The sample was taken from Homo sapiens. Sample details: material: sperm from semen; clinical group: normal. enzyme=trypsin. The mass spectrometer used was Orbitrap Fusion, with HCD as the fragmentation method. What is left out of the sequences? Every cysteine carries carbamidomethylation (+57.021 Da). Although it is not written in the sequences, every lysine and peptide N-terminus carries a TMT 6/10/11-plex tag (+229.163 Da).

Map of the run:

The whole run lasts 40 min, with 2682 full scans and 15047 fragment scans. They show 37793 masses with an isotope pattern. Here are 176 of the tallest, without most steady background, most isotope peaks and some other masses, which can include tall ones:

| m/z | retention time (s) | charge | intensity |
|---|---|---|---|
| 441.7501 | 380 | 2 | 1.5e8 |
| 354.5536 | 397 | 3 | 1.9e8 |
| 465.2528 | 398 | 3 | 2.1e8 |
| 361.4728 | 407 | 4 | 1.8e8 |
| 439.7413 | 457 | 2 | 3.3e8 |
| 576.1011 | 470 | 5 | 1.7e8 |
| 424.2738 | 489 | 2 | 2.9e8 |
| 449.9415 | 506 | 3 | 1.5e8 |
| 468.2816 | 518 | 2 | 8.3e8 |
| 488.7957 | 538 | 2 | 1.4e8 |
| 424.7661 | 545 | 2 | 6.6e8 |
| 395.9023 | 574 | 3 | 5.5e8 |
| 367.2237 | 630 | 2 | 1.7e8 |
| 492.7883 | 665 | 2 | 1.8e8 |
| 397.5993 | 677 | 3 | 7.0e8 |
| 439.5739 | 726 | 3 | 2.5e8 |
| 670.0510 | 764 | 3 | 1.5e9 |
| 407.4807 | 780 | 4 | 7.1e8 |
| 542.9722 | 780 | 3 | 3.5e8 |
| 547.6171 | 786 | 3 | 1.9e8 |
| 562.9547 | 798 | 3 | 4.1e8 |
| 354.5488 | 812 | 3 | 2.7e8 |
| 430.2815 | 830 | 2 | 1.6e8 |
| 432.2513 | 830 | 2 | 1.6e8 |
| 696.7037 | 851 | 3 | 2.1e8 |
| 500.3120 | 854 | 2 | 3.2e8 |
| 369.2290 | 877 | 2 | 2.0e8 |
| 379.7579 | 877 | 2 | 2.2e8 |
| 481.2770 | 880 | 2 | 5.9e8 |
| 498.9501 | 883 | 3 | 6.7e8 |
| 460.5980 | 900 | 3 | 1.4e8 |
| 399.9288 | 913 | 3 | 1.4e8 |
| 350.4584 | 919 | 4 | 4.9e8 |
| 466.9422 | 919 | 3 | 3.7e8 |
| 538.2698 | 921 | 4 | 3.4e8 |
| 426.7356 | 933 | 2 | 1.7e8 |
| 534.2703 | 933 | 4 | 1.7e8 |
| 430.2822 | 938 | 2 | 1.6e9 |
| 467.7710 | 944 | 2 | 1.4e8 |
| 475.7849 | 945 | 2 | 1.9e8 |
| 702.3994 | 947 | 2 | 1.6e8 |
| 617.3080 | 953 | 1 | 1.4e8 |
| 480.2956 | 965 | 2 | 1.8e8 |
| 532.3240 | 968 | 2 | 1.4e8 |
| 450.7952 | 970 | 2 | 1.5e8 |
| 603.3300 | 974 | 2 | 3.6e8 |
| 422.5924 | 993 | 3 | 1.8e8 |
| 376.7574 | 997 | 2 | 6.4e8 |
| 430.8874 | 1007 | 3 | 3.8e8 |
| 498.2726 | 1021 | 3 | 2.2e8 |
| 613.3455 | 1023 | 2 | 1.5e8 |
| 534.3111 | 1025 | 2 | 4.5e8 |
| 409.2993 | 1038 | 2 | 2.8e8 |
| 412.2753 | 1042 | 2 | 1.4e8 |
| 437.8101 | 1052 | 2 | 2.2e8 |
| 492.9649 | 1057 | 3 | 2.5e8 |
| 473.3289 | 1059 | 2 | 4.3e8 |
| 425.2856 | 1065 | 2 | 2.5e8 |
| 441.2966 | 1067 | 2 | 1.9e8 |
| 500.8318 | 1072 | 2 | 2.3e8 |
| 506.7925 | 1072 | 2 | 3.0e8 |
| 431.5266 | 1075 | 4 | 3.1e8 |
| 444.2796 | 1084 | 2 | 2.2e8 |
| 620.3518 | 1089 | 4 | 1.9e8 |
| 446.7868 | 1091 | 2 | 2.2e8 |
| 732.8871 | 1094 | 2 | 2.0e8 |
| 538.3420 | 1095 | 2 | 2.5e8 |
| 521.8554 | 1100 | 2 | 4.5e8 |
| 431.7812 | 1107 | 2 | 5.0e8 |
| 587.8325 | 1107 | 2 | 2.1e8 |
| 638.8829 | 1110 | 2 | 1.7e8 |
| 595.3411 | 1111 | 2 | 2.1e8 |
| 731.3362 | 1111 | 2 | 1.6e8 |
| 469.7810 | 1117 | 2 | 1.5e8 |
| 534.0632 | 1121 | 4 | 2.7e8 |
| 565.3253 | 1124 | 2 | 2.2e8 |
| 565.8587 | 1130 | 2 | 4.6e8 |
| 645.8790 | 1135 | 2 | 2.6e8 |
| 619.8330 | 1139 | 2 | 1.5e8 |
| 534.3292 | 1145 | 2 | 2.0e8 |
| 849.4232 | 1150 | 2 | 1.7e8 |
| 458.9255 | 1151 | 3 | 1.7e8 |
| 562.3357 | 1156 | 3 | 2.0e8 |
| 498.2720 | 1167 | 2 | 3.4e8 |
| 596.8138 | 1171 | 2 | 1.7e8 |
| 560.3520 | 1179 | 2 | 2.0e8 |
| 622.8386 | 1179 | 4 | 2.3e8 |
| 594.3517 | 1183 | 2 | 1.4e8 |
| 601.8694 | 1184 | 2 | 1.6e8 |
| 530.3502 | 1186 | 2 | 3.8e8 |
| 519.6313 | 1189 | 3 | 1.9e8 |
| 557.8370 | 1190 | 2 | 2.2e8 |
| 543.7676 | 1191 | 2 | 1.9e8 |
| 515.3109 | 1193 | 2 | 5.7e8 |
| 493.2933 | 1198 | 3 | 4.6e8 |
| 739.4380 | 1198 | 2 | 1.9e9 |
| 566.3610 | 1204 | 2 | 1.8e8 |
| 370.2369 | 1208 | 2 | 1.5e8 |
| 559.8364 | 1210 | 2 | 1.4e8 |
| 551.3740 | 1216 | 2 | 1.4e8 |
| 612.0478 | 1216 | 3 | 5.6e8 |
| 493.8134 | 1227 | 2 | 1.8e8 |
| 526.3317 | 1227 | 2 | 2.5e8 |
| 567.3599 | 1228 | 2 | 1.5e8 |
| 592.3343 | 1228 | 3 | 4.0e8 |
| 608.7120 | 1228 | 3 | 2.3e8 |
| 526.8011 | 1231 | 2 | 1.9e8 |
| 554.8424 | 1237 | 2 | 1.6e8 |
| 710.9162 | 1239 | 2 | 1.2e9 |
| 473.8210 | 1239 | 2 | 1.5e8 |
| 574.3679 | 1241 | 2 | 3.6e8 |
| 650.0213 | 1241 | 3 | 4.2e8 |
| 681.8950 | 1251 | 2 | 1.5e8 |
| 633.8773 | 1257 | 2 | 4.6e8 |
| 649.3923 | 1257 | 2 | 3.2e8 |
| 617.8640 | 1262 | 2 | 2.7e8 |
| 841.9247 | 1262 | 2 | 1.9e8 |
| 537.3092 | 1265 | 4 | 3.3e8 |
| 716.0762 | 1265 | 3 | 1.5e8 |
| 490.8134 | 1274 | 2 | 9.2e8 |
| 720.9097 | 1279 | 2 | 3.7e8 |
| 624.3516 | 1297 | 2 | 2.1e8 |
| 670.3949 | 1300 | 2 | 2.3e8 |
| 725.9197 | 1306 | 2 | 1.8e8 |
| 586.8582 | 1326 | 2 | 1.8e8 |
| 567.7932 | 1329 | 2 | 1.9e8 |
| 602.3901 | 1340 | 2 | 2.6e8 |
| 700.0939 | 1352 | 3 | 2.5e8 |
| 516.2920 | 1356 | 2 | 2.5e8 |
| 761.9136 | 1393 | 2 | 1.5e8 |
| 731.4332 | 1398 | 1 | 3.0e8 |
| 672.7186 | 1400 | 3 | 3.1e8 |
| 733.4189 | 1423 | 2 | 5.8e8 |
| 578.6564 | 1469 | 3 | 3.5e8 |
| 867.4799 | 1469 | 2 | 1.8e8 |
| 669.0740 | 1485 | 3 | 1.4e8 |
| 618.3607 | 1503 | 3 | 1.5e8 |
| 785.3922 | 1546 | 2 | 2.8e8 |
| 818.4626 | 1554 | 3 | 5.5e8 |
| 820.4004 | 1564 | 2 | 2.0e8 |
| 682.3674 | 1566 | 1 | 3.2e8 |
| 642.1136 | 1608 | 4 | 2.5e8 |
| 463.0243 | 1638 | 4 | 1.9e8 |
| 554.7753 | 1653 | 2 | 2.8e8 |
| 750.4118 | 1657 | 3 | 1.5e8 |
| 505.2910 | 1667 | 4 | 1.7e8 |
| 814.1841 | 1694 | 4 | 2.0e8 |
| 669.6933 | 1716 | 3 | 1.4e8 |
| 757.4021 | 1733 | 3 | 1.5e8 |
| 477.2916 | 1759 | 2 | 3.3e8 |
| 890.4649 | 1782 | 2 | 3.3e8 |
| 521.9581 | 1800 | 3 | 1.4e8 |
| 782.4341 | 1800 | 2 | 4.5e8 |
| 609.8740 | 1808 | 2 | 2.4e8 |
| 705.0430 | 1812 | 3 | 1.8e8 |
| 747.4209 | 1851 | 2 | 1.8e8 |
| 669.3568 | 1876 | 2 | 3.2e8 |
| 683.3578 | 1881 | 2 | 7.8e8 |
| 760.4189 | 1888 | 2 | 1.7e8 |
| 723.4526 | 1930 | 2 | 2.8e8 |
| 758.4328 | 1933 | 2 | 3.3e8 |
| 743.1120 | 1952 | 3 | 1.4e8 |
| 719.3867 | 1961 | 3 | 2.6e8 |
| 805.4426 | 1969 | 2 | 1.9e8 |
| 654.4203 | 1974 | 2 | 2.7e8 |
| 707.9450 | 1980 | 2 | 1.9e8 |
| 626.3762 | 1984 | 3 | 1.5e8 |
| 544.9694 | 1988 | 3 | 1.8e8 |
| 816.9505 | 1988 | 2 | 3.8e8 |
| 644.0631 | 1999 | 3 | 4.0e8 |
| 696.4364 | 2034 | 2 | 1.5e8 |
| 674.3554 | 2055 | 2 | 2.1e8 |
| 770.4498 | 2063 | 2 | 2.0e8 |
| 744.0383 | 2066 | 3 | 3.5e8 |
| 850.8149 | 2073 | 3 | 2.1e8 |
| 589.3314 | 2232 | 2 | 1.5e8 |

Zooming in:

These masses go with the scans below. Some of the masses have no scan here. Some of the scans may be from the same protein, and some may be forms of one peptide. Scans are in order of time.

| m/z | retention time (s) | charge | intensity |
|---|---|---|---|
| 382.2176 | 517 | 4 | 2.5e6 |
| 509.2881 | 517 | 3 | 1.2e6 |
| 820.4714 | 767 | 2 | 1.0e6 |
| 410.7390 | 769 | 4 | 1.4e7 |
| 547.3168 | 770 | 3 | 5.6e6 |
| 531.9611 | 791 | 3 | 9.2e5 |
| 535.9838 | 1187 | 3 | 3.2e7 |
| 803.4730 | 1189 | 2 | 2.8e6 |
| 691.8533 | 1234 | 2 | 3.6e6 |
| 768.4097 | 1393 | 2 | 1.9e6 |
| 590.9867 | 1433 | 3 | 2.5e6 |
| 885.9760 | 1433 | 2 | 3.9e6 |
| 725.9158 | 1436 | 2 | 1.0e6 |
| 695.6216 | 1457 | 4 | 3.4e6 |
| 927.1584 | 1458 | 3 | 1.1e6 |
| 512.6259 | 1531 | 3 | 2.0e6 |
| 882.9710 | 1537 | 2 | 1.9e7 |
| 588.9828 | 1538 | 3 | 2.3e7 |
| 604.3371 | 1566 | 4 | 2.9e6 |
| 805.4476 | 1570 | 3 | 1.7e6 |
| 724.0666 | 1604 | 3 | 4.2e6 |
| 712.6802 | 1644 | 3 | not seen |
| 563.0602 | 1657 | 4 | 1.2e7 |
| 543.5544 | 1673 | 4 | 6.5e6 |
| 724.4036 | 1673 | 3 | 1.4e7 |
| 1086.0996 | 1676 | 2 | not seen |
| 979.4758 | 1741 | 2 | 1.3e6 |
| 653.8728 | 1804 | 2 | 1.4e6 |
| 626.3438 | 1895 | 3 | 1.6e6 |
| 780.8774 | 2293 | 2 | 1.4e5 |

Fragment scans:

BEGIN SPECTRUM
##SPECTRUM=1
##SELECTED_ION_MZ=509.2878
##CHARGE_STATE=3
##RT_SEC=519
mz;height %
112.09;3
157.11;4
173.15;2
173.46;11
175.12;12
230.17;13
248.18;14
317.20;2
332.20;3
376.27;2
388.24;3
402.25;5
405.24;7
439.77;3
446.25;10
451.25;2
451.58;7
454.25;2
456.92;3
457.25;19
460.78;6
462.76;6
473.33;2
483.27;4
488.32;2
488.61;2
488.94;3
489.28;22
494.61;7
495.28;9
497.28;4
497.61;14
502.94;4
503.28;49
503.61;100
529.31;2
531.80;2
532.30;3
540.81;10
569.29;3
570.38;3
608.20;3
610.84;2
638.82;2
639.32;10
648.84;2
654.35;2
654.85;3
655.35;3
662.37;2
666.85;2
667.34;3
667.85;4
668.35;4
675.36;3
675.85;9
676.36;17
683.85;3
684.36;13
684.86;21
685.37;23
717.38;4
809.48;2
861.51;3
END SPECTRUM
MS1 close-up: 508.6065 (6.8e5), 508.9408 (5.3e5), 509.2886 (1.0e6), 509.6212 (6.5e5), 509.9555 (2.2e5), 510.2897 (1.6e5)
Candidate peptides:
#1 TDRDKYNR | 0.98
Matched peaks:
- y1, 175.12
- y4, 809.48
- y4++, 405.24
- y5++, 462.76
- y6++, 540.81
- b2, 446.25
- b4, 717.38
- y1-H2O, 157.11
- y5-NH3++, 454.25
- y6-H2O++, 531.80
- y6-NH3++, 532.30
- b5-NH3++, 529.31
- b6-NH3++, 610.84
- b7-NH3++, 667.85
- prec-H2O+++, 503.28
- prec-NH3+++, 503.61
- immonium R-NH3, 112.09
- whole tag, 230.17
- b7-NH3++ 13C, 668.35

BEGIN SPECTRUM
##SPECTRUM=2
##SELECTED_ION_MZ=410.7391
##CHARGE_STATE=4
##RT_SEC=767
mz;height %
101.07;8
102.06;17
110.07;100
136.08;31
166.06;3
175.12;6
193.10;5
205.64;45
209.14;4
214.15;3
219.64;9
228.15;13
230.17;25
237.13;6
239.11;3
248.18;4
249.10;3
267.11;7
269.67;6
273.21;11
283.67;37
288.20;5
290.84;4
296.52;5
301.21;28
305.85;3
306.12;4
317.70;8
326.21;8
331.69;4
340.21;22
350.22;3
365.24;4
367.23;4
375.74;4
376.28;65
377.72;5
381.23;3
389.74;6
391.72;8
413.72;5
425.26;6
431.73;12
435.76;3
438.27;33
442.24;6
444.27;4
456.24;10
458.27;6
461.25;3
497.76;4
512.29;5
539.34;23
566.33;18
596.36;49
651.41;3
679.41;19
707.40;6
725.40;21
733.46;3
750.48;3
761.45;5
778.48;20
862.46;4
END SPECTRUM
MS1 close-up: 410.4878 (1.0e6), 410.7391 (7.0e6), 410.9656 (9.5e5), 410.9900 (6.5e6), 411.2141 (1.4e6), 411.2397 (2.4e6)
Candidate peptides:
#1 AHQLVHEGYK | 0.99
Matched peaks:
- y1, 376.28
- y2, 539.34
- y3, 596.36
- y4, 725.40
- y5, 862.46
- y5++, 431.73
- b1, 301.21
- b2, 438.27
- b2++, 219.64
- b3, 566.33
- b3++, 283.67
- b4, 679.41
- b4++, 340.21
- b5, 778.48
- b5++, 389.74
- b6++, 458.27
- b6+++, 305.85
- y4-H2O, 707.40
- b4-NH3++, 331.69
- b5-NH3, 761.45
- b5-NH3++, 381.23
- a1, 273.21
- a4, 651.41
- a5, 750.48
- int(VH-CO), 209.14
- int(VH), 237.13
- int(HE-CO), 239.11
- int(HE-H2O), 249.10
- int(HE), 267.11
- int(LVH), 350.22
- immonium Q, 101.07
- immonium E, 102.06
- immonium H, 110.07
- immonium Y, 136.08
- whole tag, 230.17

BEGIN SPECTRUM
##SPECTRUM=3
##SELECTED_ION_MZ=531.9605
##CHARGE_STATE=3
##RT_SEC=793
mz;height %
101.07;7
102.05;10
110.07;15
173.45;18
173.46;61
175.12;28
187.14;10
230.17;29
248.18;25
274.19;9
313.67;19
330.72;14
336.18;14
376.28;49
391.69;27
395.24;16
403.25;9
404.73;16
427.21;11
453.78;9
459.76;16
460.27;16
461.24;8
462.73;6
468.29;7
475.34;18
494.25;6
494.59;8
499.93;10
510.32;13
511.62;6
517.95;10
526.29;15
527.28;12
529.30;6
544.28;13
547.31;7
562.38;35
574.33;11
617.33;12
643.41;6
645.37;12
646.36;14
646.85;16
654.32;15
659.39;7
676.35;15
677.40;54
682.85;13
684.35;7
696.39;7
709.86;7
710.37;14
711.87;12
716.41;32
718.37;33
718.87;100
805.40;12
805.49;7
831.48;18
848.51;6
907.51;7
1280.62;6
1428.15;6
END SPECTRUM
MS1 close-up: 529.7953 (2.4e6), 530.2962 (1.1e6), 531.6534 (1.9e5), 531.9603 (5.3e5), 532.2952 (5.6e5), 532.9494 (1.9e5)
Candidate peptides:
#1 MVSEEEKQR | 0.99
Matched peaks:
- y1, 175.12
- y3++, 330.72
- y4++, 395.24
- y5++, 459.76
- y8++, 617.33
- b2, 460.27
- b3, 547.31
- b4, 676.35
- b5, 805.40
- b7++, 646.36
- b8++, 710.37
- y3-NH3, 643.41
- b3-H2O, 529.30
- prec-NH3+++, 526.29
- immonium Q, 101.07
- immonium E, 102.05
- whole tag, 230.17
- b7++ 13C, 646.85

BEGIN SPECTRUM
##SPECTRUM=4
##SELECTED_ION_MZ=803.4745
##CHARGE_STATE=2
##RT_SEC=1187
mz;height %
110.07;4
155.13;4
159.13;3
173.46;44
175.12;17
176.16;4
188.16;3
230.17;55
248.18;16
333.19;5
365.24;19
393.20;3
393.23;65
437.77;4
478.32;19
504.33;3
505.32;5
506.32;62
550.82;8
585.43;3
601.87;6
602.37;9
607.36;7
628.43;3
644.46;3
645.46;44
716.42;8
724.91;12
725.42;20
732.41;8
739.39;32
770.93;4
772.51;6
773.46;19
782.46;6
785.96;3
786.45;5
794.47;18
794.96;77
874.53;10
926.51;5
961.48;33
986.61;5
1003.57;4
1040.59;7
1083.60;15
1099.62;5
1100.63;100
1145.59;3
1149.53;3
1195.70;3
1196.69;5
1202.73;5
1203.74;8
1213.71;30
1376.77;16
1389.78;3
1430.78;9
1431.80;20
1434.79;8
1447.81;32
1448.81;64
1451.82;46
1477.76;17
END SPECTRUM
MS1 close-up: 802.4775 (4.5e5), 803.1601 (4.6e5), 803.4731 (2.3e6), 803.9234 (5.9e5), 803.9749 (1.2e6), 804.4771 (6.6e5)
Candidate peptides:
#1 YLPENDLKR | 0.99
Matched peaks:
- y1, 175.12
- y3, 645.46
- y5, 874.53
- y5++, 437.77
- y6, 1003.57
- y7, 1100.63
- y7++, 550.82
- y8, 1213.71
- y8++, 607.36
- b1, 393.23
- b2, 506.32
- b4, 732.41
- b6, 961.48
- b8++, 716.42
- y3-NH3, 628.43
- y7-NH3, 1083.60
- y8-H2O, 1195.70
- y8-NH3, 1196.69
- a1, 365.24
- a2, 478.32
- prec-H2O++, 794.47
- prec-NH3++, 794.96
- int(PENDLK), 926.51
- whole tag, 230.17

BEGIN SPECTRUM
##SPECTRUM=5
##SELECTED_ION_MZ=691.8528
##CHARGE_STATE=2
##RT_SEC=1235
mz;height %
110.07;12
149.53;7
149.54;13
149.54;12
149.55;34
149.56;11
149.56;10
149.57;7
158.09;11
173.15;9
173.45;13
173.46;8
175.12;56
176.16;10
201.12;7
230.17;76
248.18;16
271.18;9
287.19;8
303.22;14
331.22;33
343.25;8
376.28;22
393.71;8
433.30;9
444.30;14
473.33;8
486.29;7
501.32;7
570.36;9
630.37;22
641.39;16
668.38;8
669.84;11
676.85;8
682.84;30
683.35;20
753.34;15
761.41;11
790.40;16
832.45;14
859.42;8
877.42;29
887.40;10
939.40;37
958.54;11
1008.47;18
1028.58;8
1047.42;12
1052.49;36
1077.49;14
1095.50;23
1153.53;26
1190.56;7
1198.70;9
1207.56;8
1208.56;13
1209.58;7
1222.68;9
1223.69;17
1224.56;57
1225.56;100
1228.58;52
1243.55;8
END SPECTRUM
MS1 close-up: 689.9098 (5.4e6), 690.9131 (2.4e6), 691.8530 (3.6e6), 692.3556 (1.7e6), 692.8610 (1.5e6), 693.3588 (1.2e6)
Candidate peptides:
#1 TIGECSMSLR | 0.99
Matched peaks:
- y1, 175.12
- y6, 753.34
- y8, 939.40
- y9, 1052.49
- b1, 331.22
- b2, 444.30
- b3, 501.32
- b4, 630.37
- b5, 790.40
- b6, 877.42
- b7, 1008.47
- b8, 1095.50
- y1-NH3, 158.09
- y2-NH3, 271.18
- b6-H2O, 859.42
- b8-H2O, 1077.49
- b9-H2O, 1190.56
- a1, 303.22
- a3, 473.33
- prec-H2O++, 682.84
- whole tag, 230.17

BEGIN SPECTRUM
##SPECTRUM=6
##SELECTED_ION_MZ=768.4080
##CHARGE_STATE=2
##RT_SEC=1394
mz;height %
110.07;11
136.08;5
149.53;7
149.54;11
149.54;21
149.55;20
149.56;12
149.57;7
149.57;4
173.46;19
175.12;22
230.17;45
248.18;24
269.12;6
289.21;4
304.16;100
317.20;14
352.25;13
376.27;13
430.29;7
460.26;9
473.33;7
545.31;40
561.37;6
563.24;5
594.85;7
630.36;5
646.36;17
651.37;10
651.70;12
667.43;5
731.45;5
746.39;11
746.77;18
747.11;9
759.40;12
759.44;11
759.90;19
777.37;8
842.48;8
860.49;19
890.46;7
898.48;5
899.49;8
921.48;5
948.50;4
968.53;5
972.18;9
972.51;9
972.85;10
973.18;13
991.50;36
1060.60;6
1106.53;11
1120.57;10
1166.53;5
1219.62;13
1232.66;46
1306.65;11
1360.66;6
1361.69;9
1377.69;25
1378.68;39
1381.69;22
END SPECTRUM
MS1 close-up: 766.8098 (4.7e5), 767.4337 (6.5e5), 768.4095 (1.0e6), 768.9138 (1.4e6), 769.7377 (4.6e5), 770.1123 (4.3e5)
Candidate peptides:
#1 SLDTITLSGDER | 0.99
Matched peaks:
- y1, 175.12
- y2, 304.16
- y5, 563.24
- y7, 777.37
- y8, 890.46
- y9, 991.50
- y10, 1106.53
- y11, 1219.62
- b1, 317.20
- b2, 430.29
- b3, 545.31
- b4, 646.36
- b5, 759.44
- b6, 860.49
- b8, 1060.60
- b10, 1232.66
- b11, 1361.69
- b6-H2O, 842.48
- a1, 289.21
- a5, 731.45
- prec-H2O++, 759.40
- whole tag, 230.17
- prec-H2O++ 13C, 759.90

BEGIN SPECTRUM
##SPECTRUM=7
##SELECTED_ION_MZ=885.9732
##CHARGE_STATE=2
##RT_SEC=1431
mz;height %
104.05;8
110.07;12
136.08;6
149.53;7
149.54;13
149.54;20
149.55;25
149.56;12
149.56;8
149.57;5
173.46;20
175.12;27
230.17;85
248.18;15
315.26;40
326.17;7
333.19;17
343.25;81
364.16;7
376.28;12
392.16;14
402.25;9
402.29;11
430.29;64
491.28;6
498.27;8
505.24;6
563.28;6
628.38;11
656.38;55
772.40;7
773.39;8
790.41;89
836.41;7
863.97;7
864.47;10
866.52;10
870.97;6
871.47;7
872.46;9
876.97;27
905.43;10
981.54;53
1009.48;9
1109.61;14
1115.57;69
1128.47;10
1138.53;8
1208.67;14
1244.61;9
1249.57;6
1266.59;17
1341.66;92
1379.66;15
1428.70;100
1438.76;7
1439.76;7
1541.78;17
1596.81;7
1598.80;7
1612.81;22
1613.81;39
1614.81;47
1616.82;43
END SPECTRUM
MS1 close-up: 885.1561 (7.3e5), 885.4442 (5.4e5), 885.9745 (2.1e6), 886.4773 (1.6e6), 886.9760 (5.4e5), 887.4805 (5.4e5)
Candidate peptides:
#1 ISPEPLDQVTESAR | 0.99
Matched peaks:
- y1, 175.12
- y3, 333.19
- y5, 563.28
- y7, 790.41
- y8, 905.43
- y10, 1115.57
- y11, 1244.61
- y12, 1341.66
- y13, 1428.70
- b1, 343.25
- b2, 430.29
- b4, 656.38
- b6, 866.52
- b7, 981.54
- b8, 1109.61
- b9, 1208.67
- b11, 1438.76
- y7-H2O, 772.40
- y7-NH3, 773.39
- a1, 315.26
- a2, 402.29
- a4, 628.38
- prec-H2O++, 876.97
- int(PLD), 326.17
- whole tag, 230.17
- b11 13C, 1439.76

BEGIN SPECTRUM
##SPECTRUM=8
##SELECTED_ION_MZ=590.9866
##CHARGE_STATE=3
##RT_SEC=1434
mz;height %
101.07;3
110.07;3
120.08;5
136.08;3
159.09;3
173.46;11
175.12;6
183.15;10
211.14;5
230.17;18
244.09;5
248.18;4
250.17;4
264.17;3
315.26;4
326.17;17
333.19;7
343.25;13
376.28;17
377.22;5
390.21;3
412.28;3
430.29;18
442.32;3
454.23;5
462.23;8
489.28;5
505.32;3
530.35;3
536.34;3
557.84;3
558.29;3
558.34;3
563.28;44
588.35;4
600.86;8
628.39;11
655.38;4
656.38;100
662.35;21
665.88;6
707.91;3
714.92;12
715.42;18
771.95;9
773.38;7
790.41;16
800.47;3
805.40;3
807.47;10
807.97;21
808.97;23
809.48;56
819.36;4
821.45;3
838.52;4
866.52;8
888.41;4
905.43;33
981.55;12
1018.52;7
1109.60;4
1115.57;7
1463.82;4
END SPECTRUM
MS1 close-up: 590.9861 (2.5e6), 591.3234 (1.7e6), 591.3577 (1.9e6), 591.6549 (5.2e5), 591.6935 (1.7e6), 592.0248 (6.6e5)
The same neutral mass as scan 7, at another charge and at about the same time. Shared peaks include scan 7's b7, b8, y1, y3, y5, y7, y8 and y10.
Candidate peptides:
#1 ISPEPLDQVTESAR | 0.99
Matched peaks:
- y1, 175.12
- y3, 333.19
- y4, 462.23
- y5, 563.28
- y6, 662.35
- y7, 790.41
- y8, 905.43
- y9, 1018.52
- y10, 1115.57
- y10++, 558.29
- b1, 343.25
- b2, 430.29
- b4, 656.38
- b6, 866.52
- b7, 981.55
- b8, 1109.60
- y7-NH3, 773.38
- y8-NH3, 888.41
- b2-H2O, 412.28
- a1, 315.26
- a4, 628.39
- a6, 838.52
- int(PL-CO), 183.15
- int(PL), 211.14
- int(DQ), 244.09
- int(PLD), 326.17
- int(PLDQ), 454.23
- immonium Q, 101.07
- whole tag, 230.17

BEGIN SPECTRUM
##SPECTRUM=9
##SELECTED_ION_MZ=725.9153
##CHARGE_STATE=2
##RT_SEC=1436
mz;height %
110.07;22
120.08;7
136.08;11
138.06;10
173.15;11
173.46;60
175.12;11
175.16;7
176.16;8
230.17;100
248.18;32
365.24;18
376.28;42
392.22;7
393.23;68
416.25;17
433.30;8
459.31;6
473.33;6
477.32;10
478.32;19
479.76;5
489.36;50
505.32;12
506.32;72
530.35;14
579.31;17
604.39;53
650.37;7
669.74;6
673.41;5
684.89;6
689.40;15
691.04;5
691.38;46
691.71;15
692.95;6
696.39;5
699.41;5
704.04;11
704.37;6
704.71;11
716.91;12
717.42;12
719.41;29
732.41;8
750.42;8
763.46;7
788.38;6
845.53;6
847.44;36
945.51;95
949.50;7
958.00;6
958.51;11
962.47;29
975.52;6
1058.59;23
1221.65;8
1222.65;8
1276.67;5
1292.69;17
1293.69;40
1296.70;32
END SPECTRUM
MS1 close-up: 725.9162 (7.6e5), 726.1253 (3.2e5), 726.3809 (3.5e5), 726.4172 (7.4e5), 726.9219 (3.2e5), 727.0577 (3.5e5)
Against scan 4, this peptide measures about 155.12 Da lighter. Shared peaks include scan 4's b1, b2 and b4. Shifted by that mass: that scan's y5 to 719.41 (y4 here), y7 to 945.51 (y6 here), y8 to 1058.59 (y7 here).
Candidate peptides:
#1 YLPEN[+0.9840]DLK | 0.99
Matched peaks:
- y1, 376.28
- y2, 489.36
- y3, 604.39
- y4, 719.41
- y6, 945.51
- y7, 1058.59
- b1, 393.23
- b2, 506.32
- b4, 732.41
- b5, 847.44
- b6, 962.47
- a1, 365.24
- a2, 478.32
- prec-H2O++, 716.91
- immonium Y, 136.08
- whole tag, 230.17
- prec-H2O++ 13C, 717.42

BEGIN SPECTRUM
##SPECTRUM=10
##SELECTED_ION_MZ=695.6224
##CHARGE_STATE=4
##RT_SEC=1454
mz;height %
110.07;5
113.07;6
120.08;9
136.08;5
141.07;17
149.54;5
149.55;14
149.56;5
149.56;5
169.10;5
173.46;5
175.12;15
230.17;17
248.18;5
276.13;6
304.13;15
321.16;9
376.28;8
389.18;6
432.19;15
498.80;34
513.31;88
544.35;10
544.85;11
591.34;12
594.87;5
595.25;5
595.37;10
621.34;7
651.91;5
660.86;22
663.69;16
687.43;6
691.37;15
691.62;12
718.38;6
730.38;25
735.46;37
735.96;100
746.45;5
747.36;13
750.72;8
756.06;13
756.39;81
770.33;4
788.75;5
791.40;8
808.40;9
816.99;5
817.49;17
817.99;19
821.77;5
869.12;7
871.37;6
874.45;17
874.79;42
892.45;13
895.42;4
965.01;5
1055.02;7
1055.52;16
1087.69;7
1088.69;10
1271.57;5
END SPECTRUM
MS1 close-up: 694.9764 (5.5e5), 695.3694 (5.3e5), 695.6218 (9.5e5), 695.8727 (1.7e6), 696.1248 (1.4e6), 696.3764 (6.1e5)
Candidate peptides:
#1 KFFDANYDGKDYDPVAAR | 0.99
Matched peaks:
- y1, 175.12
- y5, 513.31
- y7, 791.40
- y10++, 660.86
- y11++, 718.38
- y14++, 892.45
- b4++, 498.80
- b6++, 591.34
- b8++, 730.38
- b11+++, 663.69
- b13+++, 756.39
- b14+++, 788.75
- b15+++, 821.77
- b17+++, 869.12
- prec-NH3++++, 691.37
- immonium F, 120.08
- immonium Y, 136.08
- whole tag, 230.17
- prec-NH3++++ 13C, 691.62

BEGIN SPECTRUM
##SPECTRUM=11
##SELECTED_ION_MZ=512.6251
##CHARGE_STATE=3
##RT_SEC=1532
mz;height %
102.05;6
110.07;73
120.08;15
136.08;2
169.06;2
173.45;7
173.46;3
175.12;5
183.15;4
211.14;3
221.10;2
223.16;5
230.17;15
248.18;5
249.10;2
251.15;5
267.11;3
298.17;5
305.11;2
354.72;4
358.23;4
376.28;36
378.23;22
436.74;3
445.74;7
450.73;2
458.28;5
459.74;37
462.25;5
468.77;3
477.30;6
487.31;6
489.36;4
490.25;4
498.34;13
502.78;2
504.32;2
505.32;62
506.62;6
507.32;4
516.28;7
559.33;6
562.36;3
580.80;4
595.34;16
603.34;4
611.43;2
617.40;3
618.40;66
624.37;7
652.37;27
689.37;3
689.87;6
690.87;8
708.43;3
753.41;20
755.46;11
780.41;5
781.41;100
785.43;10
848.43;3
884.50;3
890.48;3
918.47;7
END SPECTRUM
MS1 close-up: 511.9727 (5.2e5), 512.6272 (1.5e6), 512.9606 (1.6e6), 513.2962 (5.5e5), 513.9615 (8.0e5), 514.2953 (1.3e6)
Candidate peptides:
#1 AGFFEHLEK | 0.99
Matched peaks:
- y1, 376.28
- y2, 505.32
- y3, 618.40
- y4, 755.46
- y4++, 378.23
- y5, 884.50
- b2, 358.23
- b4, 652.37
- b5, 781.41
- b6, 918.47
- b6++, 459.74
- b7++, 516.28
- b8++, 580.80
- y2-H2O, 487.31
- b6-H2O++, 450.73
- a3, 477.30
- a4, 624.37
- a5, 753.41
- a6, 890.48
- prec-H2O+++, 506.62
- int(HL-CO), 223.16
- int(EH-H2O), 249.10
- int(HL), 251.15
- int(EH), 267.11
- immonium E, 102.05
- immonium H, 110.07
- immonium F, 120.08
- whole tag, 230.17

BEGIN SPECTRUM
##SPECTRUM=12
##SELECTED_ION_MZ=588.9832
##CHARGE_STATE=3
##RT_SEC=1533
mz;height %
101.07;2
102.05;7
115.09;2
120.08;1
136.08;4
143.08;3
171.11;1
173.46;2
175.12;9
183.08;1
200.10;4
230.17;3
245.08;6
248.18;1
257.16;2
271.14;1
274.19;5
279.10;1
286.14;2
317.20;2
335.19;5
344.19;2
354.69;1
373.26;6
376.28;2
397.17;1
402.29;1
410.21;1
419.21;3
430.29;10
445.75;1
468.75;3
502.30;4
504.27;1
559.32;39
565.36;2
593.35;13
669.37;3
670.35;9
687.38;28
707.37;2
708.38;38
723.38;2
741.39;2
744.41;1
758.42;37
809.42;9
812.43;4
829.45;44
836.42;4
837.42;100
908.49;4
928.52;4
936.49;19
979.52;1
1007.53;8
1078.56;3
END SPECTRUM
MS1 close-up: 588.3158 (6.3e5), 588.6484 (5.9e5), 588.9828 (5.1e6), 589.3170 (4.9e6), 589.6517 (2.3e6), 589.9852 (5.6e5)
Candidate peptides:
#1 SLYDEVAAQGEVVR | 0.99
Matched peaks:
- y1, 175.12
- y2, 274.19
- y3, 373.26
- y4, 502.30
- y5, 559.32
- y6, 687.38
- y6++, 344.19
- y7, 758.42
- y8, 829.45
- y9, 928.52
- b1, 317.20
- b2, 430.29
- b3, 593.35
- b4, 708.38
- b5, 837.42
- b6, 936.49
- b7, 1007.53
- b8, 1078.56
- y2-NH3, 257.16
- y6-H2O, 669.37
- y6-NH3, 670.35
- y6-H2O++, 335.19
- y7-NH3, 741.39
- y8-NH3, 812.43
- a2, 402.29
- a3, 565.36
- a5, 809.42
- a6, 908.49
- a7, 979.52
- int(AA-CO), 115.09
- int(AA), 143.08
- int(VA), 171.11
- int(AQ), 200.10
- int(DE), 245.08
- int(AAQ), 271.14
- int(YD), 279.10
- int(GEV), 286.14
- immonium Q, 101.07
- immonium E, 102.05
- immonium Y, 136.08
- whole tag, 230.17

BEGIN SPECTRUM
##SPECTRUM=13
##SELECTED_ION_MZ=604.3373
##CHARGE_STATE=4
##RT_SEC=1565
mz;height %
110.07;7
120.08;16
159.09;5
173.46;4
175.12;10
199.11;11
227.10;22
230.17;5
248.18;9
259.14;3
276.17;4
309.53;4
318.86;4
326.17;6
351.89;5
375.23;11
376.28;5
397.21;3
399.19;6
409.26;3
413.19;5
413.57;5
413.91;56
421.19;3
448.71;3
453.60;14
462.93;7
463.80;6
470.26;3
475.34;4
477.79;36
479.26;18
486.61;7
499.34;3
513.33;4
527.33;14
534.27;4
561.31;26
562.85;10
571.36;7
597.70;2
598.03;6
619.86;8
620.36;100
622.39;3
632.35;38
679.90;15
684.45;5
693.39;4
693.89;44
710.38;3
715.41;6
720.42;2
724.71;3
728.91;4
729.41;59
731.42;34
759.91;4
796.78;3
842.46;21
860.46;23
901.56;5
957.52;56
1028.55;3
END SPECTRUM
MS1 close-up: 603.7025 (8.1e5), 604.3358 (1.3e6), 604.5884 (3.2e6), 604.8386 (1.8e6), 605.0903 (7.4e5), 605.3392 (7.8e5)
Candidate peptides:
#1 EKTHVADFAPEVAWVTR | 0.99
Matched peaks:
- y1, 175.12
- y2, 276.17
- y3, 375.23
- y4, 561.31
- y5, 632.35
- y6, 731.42
- y7, 860.46
- y8, 957.52
- y8++, 479.26
- y9, 1028.55
- b3++, 409.26
- b4++, 477.79
- b4+++, 318.86
- b5++, 527.33
- b5+++, 351.89
- b6++, 562.85
- b7++, 620.36
- b7+++, 413.91
- b8++, 693.89
- b8+++, 462.93
- b9++, 729.41
- b9+++, 486.61
- b11++, 842.46
- y2-NH3, 259.14
- y8-H2O++, 470.26
- int(PE-CO), 199.11
- int(PE), 227.10
- int(PEV), 326.17
- int(APEV), 397.21
- immonium H, 110.07
- immonium F, 120.08
- immonium W, 159.09
- whole tag, 230.17

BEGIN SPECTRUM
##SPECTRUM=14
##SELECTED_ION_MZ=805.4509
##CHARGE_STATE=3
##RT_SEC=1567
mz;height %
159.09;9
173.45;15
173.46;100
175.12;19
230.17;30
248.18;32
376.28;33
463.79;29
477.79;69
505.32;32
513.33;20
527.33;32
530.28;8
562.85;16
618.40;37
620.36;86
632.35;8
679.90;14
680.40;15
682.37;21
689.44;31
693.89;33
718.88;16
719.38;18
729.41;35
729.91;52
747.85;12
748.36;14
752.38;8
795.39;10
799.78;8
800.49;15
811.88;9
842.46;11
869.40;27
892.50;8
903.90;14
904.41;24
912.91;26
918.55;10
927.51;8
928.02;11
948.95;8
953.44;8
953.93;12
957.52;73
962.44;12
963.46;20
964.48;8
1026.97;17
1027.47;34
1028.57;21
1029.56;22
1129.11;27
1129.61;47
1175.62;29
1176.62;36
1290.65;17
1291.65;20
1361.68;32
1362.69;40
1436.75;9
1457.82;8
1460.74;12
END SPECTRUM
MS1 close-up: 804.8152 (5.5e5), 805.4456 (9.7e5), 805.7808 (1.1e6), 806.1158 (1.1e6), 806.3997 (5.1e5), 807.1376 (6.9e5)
The same neutral mass as scan 13, in a different charge state and at about the same time. Recurring here: that scan's b6++, b7++, b8++, b9++, b11++, y1, y5 and y8.
Candidate peptides:
#1 EKTHVADFAPEVAWVTR | 0.90
Matched peaks:
- y1, 175.12
- y5, 632.35
- y8, 957.52
- y10, 1175.62
- y11, 1290.65
- y12, 1361.68
- y13, 1460.74
- b4++, 477.79
- b5++, 527.33
- b6++, 562.85
- b7++, 620.36
- b8++, 693.89
- b9, 1457.82
- b9++, 729.41
- b11++, 842.46
- b13++, 927.51
- b3-NH3, 800.49
- immonium W, 159.09
- whole tag, 230.17
- b9++ 13C, 729.91
- b13++ 13C, 928.02
- y10 13C, 1176.62
- y11 13C, 1291.65
- y12 13C, 1362.69

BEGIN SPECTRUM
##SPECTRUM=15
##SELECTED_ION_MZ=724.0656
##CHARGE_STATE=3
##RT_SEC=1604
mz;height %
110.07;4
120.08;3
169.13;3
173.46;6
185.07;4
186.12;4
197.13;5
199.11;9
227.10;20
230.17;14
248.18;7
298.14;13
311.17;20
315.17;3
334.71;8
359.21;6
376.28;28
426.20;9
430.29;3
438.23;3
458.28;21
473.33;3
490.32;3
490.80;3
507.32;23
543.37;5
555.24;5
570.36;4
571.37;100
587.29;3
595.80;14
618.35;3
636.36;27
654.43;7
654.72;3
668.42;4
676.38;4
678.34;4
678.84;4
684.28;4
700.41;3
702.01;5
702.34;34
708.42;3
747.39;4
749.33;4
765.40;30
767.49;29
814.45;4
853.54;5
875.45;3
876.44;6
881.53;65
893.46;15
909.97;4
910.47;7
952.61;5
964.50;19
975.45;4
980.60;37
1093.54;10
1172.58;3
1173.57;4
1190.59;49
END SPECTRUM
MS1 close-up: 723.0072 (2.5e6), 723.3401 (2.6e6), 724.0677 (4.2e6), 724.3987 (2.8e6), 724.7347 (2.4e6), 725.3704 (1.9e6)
Candidate peptides:
#1 EVIPVNVPEAQEEMK | 0.99
Matched peaks:
- y1, 376.28
- y2, 507.32
- y3, 636.36
- y4, 765.40
- y5, 893.46
- y6, 964.50
- y7, 1093.54
- y8, 1190.59
- y8++, 595.80
- b1, 359.21
- b2, 458.28
- b3, 571.37
- b4, 668.42
- b5, 767.49
- b6, 881.53
- b7, 980.60
- y3-H2O, 618.35
- y4-H2O, 747.39
- y5-H2O, 875.45
- y5-NH3, 876.44
- y5-H2O++, 438.23
- y8-H2O, 1172.58
- y8-NH3, 1173.57
- y8-NH3++, 587.29
- a2, 430.29
- a3, 543.37
- a6, 853.54
- a7, 952.61
- int(PV-CO), 169.13
- int(PV), 197.13
- int(PE-CO), 199.11
- int(PE), 227.10
- int(PEA), 298.14
- int(PVN), 311.17
- int(PEAQ), 426.20
- int(PEAQE), 555.24
- int(PEAQEE), 684.28
- whole tag, 230.17

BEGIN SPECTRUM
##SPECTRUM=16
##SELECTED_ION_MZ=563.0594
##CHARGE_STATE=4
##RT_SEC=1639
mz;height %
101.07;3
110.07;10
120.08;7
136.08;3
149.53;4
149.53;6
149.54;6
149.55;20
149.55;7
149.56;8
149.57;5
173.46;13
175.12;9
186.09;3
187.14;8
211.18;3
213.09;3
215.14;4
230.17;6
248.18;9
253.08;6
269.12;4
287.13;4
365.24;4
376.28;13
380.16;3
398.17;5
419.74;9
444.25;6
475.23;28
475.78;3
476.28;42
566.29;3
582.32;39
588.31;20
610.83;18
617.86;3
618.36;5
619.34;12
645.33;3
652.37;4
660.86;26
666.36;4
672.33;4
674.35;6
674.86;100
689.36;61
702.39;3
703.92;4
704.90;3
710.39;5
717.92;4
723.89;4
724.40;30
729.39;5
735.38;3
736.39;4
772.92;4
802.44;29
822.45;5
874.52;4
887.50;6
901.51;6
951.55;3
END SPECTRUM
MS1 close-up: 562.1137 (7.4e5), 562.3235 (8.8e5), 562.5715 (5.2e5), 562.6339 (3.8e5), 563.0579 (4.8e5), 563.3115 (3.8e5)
Candidate peptides: unidentified

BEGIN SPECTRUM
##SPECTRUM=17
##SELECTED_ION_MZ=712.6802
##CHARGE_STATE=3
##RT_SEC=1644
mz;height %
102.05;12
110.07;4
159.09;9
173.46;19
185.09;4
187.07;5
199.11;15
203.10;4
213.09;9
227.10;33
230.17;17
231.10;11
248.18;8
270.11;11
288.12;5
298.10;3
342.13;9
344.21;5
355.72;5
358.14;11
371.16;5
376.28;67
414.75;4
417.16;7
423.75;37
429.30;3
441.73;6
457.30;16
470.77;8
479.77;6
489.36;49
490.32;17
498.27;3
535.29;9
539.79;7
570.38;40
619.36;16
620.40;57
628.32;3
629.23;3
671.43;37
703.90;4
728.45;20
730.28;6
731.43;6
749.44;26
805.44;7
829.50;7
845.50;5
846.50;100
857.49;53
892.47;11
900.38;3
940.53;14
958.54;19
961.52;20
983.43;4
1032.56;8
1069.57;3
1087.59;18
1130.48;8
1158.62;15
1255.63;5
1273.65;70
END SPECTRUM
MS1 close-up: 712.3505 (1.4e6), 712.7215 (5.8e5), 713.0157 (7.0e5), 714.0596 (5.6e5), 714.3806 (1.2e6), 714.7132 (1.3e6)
Candidate peptides: no peptide assigned

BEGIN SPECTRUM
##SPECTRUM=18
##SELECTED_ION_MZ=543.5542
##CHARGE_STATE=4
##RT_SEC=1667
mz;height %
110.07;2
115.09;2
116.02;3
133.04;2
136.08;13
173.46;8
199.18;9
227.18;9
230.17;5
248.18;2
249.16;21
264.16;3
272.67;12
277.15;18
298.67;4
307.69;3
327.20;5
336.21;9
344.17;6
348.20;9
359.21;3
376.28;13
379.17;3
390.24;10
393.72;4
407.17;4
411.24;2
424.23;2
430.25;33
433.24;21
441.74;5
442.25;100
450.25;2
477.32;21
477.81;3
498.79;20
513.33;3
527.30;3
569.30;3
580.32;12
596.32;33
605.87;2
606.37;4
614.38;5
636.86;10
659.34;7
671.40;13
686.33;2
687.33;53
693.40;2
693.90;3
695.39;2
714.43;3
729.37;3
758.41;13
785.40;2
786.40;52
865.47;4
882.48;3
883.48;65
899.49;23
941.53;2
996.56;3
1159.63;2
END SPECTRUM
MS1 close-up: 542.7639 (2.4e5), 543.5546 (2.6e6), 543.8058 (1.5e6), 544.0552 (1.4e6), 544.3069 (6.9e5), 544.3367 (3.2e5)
Candidate peptides:
#1 EAPCVLIYIPDGHTK | 0.99
Matched peaks:
- y1, 376.28
- y2, 477.32
- y3, 614.38
- y3++, 307.69
- y4, 671.40
- y4++, 336.21
- y5++, 393.72
- y6, 883.48
- y6++, 442.25
- y7, 996.56
- y7++, 498.79
- y8, 1159.63
- y8++, 580.32
- y9++, 636.86
- y10++, 693.40
- b1, 359.21
- b2, 430.25
- b3, 527.30
- b4, 687.33
- b5, 786.40
- b6, 899.49
- y4-H2O++, 327.20
- y6-H2O, 865.47
- y6-H2O++, 433.24
- a4, 659.34
- a5, 758.41
- int(LI-CO), 199.18
- int(LI), 227.18
- int(IY-CO), 249.16
- int(IY), 277.15
- int(LIY), 390.24
- int(PDGH), 407.17
- immonium H, 110.07
- immonium C(cam), 133.04
- immonium Y, 136.08
- whole tag, 230.17
- y10++ 13C, 693.90

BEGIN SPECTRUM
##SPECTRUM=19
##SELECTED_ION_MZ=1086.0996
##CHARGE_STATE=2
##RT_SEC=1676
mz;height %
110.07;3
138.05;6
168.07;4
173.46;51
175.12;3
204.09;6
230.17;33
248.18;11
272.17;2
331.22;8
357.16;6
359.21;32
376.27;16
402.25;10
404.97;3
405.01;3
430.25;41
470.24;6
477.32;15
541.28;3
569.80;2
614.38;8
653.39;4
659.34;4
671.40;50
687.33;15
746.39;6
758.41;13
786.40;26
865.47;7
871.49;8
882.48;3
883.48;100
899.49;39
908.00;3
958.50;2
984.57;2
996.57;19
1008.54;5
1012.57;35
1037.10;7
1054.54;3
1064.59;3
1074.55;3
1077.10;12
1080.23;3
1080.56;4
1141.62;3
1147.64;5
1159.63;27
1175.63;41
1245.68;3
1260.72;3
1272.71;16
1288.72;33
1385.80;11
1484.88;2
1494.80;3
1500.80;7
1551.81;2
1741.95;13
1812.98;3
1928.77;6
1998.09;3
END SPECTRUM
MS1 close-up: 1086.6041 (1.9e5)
The same neutral mass as scan 18, at another charge and at about the same time. Recurring here: scan 18's b6, y1, y2, y3, y4, y6, y7 and y8.
Candidate peptides:
#1 EAPCVLIYIPDGHTK | 0.99
Matched peaks:
- y1, 376.27
- y2, 477.32
- y3, 614.38
- y4, 671.40
- y6, 883.48
- y7, 996.57
- y8, 1159.63
- y9, 1272.71
- y10, 1385.80
- y11, 1484.88
- y13, 1741.95
- y13++, 871.49
- y14, 1812.98
- b1, 359.21
- b2, 430.25
- b4, 687.33
- b5, 786.40
- b6, 899.49
- b7, 1012.57
- b8, 1175.63
- b9, 1288.72
- b11, 1500.80
- y4-H2O, 653.39
- y6-H2O, 865.47
- y8-H2O, 1141.62
- a1, 331.22
- a2, 402.25
- a4, 659.34
- a5, 758.41
- a8, 1147.64
- a9, 1260.72
- prec-H2O++, 1077.10
- int(PCV), 357.16
- int(PCVL), 470.24
- int(PCVLIY), 746.39
- immonium H, 110.07
- whole tag, 230.17

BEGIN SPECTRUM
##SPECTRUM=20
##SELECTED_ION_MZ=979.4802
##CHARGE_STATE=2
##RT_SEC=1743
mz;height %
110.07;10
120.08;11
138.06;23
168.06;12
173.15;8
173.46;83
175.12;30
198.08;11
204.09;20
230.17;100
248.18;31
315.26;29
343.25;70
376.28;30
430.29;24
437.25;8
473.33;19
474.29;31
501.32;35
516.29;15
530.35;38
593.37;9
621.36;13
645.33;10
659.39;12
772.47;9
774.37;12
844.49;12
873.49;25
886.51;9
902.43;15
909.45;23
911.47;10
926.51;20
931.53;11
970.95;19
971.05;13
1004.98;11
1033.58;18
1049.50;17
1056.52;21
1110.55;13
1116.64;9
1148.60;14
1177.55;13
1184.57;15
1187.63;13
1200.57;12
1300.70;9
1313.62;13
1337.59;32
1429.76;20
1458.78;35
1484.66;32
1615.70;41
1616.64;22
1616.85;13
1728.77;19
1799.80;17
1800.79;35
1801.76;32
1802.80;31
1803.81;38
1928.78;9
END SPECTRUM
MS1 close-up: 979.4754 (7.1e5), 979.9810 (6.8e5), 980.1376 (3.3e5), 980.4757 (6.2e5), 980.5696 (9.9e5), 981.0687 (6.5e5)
Candidate peptides:
#1 LMFCQFQEEQNVR | 0.99
Matched peaks:
- y1, 175.12
- y4, 516.29
- y5, 645.33
- y6, 774.37
- y7, 902.43
- y8, 1049.50
- y9, 1177.55
- y10, 1337.59
- y11, 1484.66
- y12, 1615.70
- b1, 343.25
- b2, 474.29
- b3, 621.36
- b5, 909.45
- b6, 1056.52
- b7, 1184.57
- b8, 1313.62
- a1, 315.26
- a3, 593.37
- immonium F, 120.08
- whole tag, 230.17

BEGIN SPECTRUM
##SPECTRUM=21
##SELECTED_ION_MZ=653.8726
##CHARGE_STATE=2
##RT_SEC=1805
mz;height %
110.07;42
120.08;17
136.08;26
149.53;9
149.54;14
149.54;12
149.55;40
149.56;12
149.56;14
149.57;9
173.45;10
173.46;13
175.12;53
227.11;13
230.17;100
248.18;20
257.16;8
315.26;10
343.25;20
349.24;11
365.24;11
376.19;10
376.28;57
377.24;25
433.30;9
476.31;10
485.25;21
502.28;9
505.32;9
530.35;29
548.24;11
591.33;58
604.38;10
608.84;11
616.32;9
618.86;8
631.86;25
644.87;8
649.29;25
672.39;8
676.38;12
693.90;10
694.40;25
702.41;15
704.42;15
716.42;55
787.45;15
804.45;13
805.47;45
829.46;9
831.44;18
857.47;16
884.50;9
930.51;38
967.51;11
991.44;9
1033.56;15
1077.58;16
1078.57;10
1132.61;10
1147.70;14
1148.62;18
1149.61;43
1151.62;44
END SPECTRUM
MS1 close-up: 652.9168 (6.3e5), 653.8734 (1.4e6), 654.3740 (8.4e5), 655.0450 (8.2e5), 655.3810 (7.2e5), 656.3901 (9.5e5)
Candidate peptides:
#1 FVDLTPMVR | 0.99
Matched peaks:
- y1, 175.12
- y4, 502.28
- y6, 716.42
- y7, 831.44
- y8, 930.51
- b1, 377.24
- b2, 476.31
- b3, 591.33
- b4, 704.42
- b5, 805.47
- b7, 1033.56
- y2-NH3, 257.16
- y4-NH3, 485.25
- b5-H2O, 787.45
- b6-H2O, 884.50
- a1, 349.24
- prec-H2O++, 644.87
- immonium F, 120.08
- whole tag, 230.17

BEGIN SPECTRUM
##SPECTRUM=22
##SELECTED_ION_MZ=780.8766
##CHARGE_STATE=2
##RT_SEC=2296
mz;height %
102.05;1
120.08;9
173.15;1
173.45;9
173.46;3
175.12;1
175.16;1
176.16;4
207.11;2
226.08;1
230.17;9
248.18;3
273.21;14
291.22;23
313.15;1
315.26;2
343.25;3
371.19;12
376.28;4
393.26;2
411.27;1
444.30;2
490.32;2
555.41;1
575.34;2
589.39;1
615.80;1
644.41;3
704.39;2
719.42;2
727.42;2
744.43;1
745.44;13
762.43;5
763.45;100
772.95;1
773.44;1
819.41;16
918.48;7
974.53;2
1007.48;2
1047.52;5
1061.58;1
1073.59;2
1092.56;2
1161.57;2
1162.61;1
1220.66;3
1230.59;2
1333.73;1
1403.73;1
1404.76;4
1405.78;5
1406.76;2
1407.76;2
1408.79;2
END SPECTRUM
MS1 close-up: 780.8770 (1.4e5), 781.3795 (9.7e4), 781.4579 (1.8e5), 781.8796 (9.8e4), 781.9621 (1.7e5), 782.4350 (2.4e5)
Candidate peptides:
#1 TLMEDVENSFF | 0.98
Matched peaks:
- y2, 313.15
- b2, 444.30
- b3, 575.34
- b4, 704.39
- b5, 819.41
- b6, 918.48
- b7, 1047.52
- b8, 1161.57
- b9-H2O, 1230.59
- immonium E, 102.05
- immonium F, 120.08
- whole tag, 230.17

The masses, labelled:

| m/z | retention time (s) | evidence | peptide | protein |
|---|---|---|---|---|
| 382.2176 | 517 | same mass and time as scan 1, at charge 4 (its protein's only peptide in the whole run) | TDRDKYNR | UBE2D3 (rests on one peptide) |
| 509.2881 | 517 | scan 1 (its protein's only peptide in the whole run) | TDRDKYNR | UBE2D3 (rests on one peptide) |
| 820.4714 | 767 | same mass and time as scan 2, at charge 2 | AHQLVHEGYK | PPP6C |
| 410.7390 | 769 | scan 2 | AHQLVHEGYK | PPP6C |
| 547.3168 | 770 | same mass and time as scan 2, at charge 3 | AHQLVHEGYK | PPP6C |
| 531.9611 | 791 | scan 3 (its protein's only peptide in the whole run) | MVSEEEKQR | CCDC43 (rests on one peptide) |
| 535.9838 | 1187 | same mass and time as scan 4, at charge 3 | YLPENDLKR | PPP6C |
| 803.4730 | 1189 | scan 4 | YLPENDLKR | PPP6C |
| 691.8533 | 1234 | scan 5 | TIGECSMSLR | TC2N |
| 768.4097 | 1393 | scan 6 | SLDTITLSGDER | TC2N |
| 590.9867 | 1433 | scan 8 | ISPEPLDQVTESAR | SPATA31H1 |
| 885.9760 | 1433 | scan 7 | ISPEPLDQVTESAR | SPATA31H1 |
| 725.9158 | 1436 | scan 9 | YLPEN[+0.9840]DLK | PPP6C |
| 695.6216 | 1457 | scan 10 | KFFDANYDGKDYDPVAAR | MAPRE1 |
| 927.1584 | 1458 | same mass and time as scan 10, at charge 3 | KFFDANYDGKDYDPVAAR | MAPRE1 |
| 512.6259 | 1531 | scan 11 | AGFFEHLEK | CCDC180 |
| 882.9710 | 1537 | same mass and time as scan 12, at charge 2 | SLYDEVAAQGEVVR | EPRS1 |
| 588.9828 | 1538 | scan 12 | SLYDEVAAQGEVVR | EPRS1 |
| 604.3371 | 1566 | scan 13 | EKTHVADFAPEVAWVTR | EPRS1 |
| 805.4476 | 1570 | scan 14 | EKTHVADFAPEVAWVTR | EPRS1 |
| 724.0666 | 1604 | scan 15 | EVIPVNVPEAQEEMK | EPRS1 |
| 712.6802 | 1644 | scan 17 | not assigned | - |
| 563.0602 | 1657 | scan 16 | not assigned | - |
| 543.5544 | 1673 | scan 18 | EAPCVLIYIPDGHTK | EPRS1 |
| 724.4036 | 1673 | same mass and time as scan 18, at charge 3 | EAPCVLIYIPDGHTK | EPRS1 |
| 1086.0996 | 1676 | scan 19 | EAPCVLIYIPDGHTK | EPRS1 |
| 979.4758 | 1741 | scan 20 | LMFCQFQEEQNVR | CCDC180 |
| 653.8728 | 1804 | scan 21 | FVDLTPMVR | SPATA31H1 |
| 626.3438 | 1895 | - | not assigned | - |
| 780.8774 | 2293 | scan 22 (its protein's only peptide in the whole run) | TLMEDVENSFF | PPT1 (rests on one peptide) |

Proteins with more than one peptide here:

- Scans 2, 4 and 9: 3 peptides of Serine/threonine-protein phosphatase 6 catalytic subunit (PPP6C, O00743). These scans cover residues 18-26 and 236-245 of its 305 residues.
- Scans 5 and 6: 2 peptides of Tandem C2 domains nuclear protein (TC2N, Q8N9U0). These scans cover residues 211-222 and 320-329 of its 490 residues.
- Scans 7, 8 and 21: 2 peptides of Spermatogenesis-associated protein 31H1 (SPATA31H1, Q68DN1). These scans cover residues 206-214 and 477-490 of its 1984 residues.
- Scans 11 and 20: 2 peptides of Coiled-coil domain-containing protein 180 (CCDC180, Q9P1Z9). These scans cover residues 880-888 and 961-973 of its 1701 residues.
- Scans 12, 13, 14, 15, 18 and 19: 4 peptides of Bifunctional glutamate/proline--tRNA ligase (EPRS1, P07814). These scans cover residues 514-528, 694-708, 825-838 and 1090-1106 of its 1512 residues.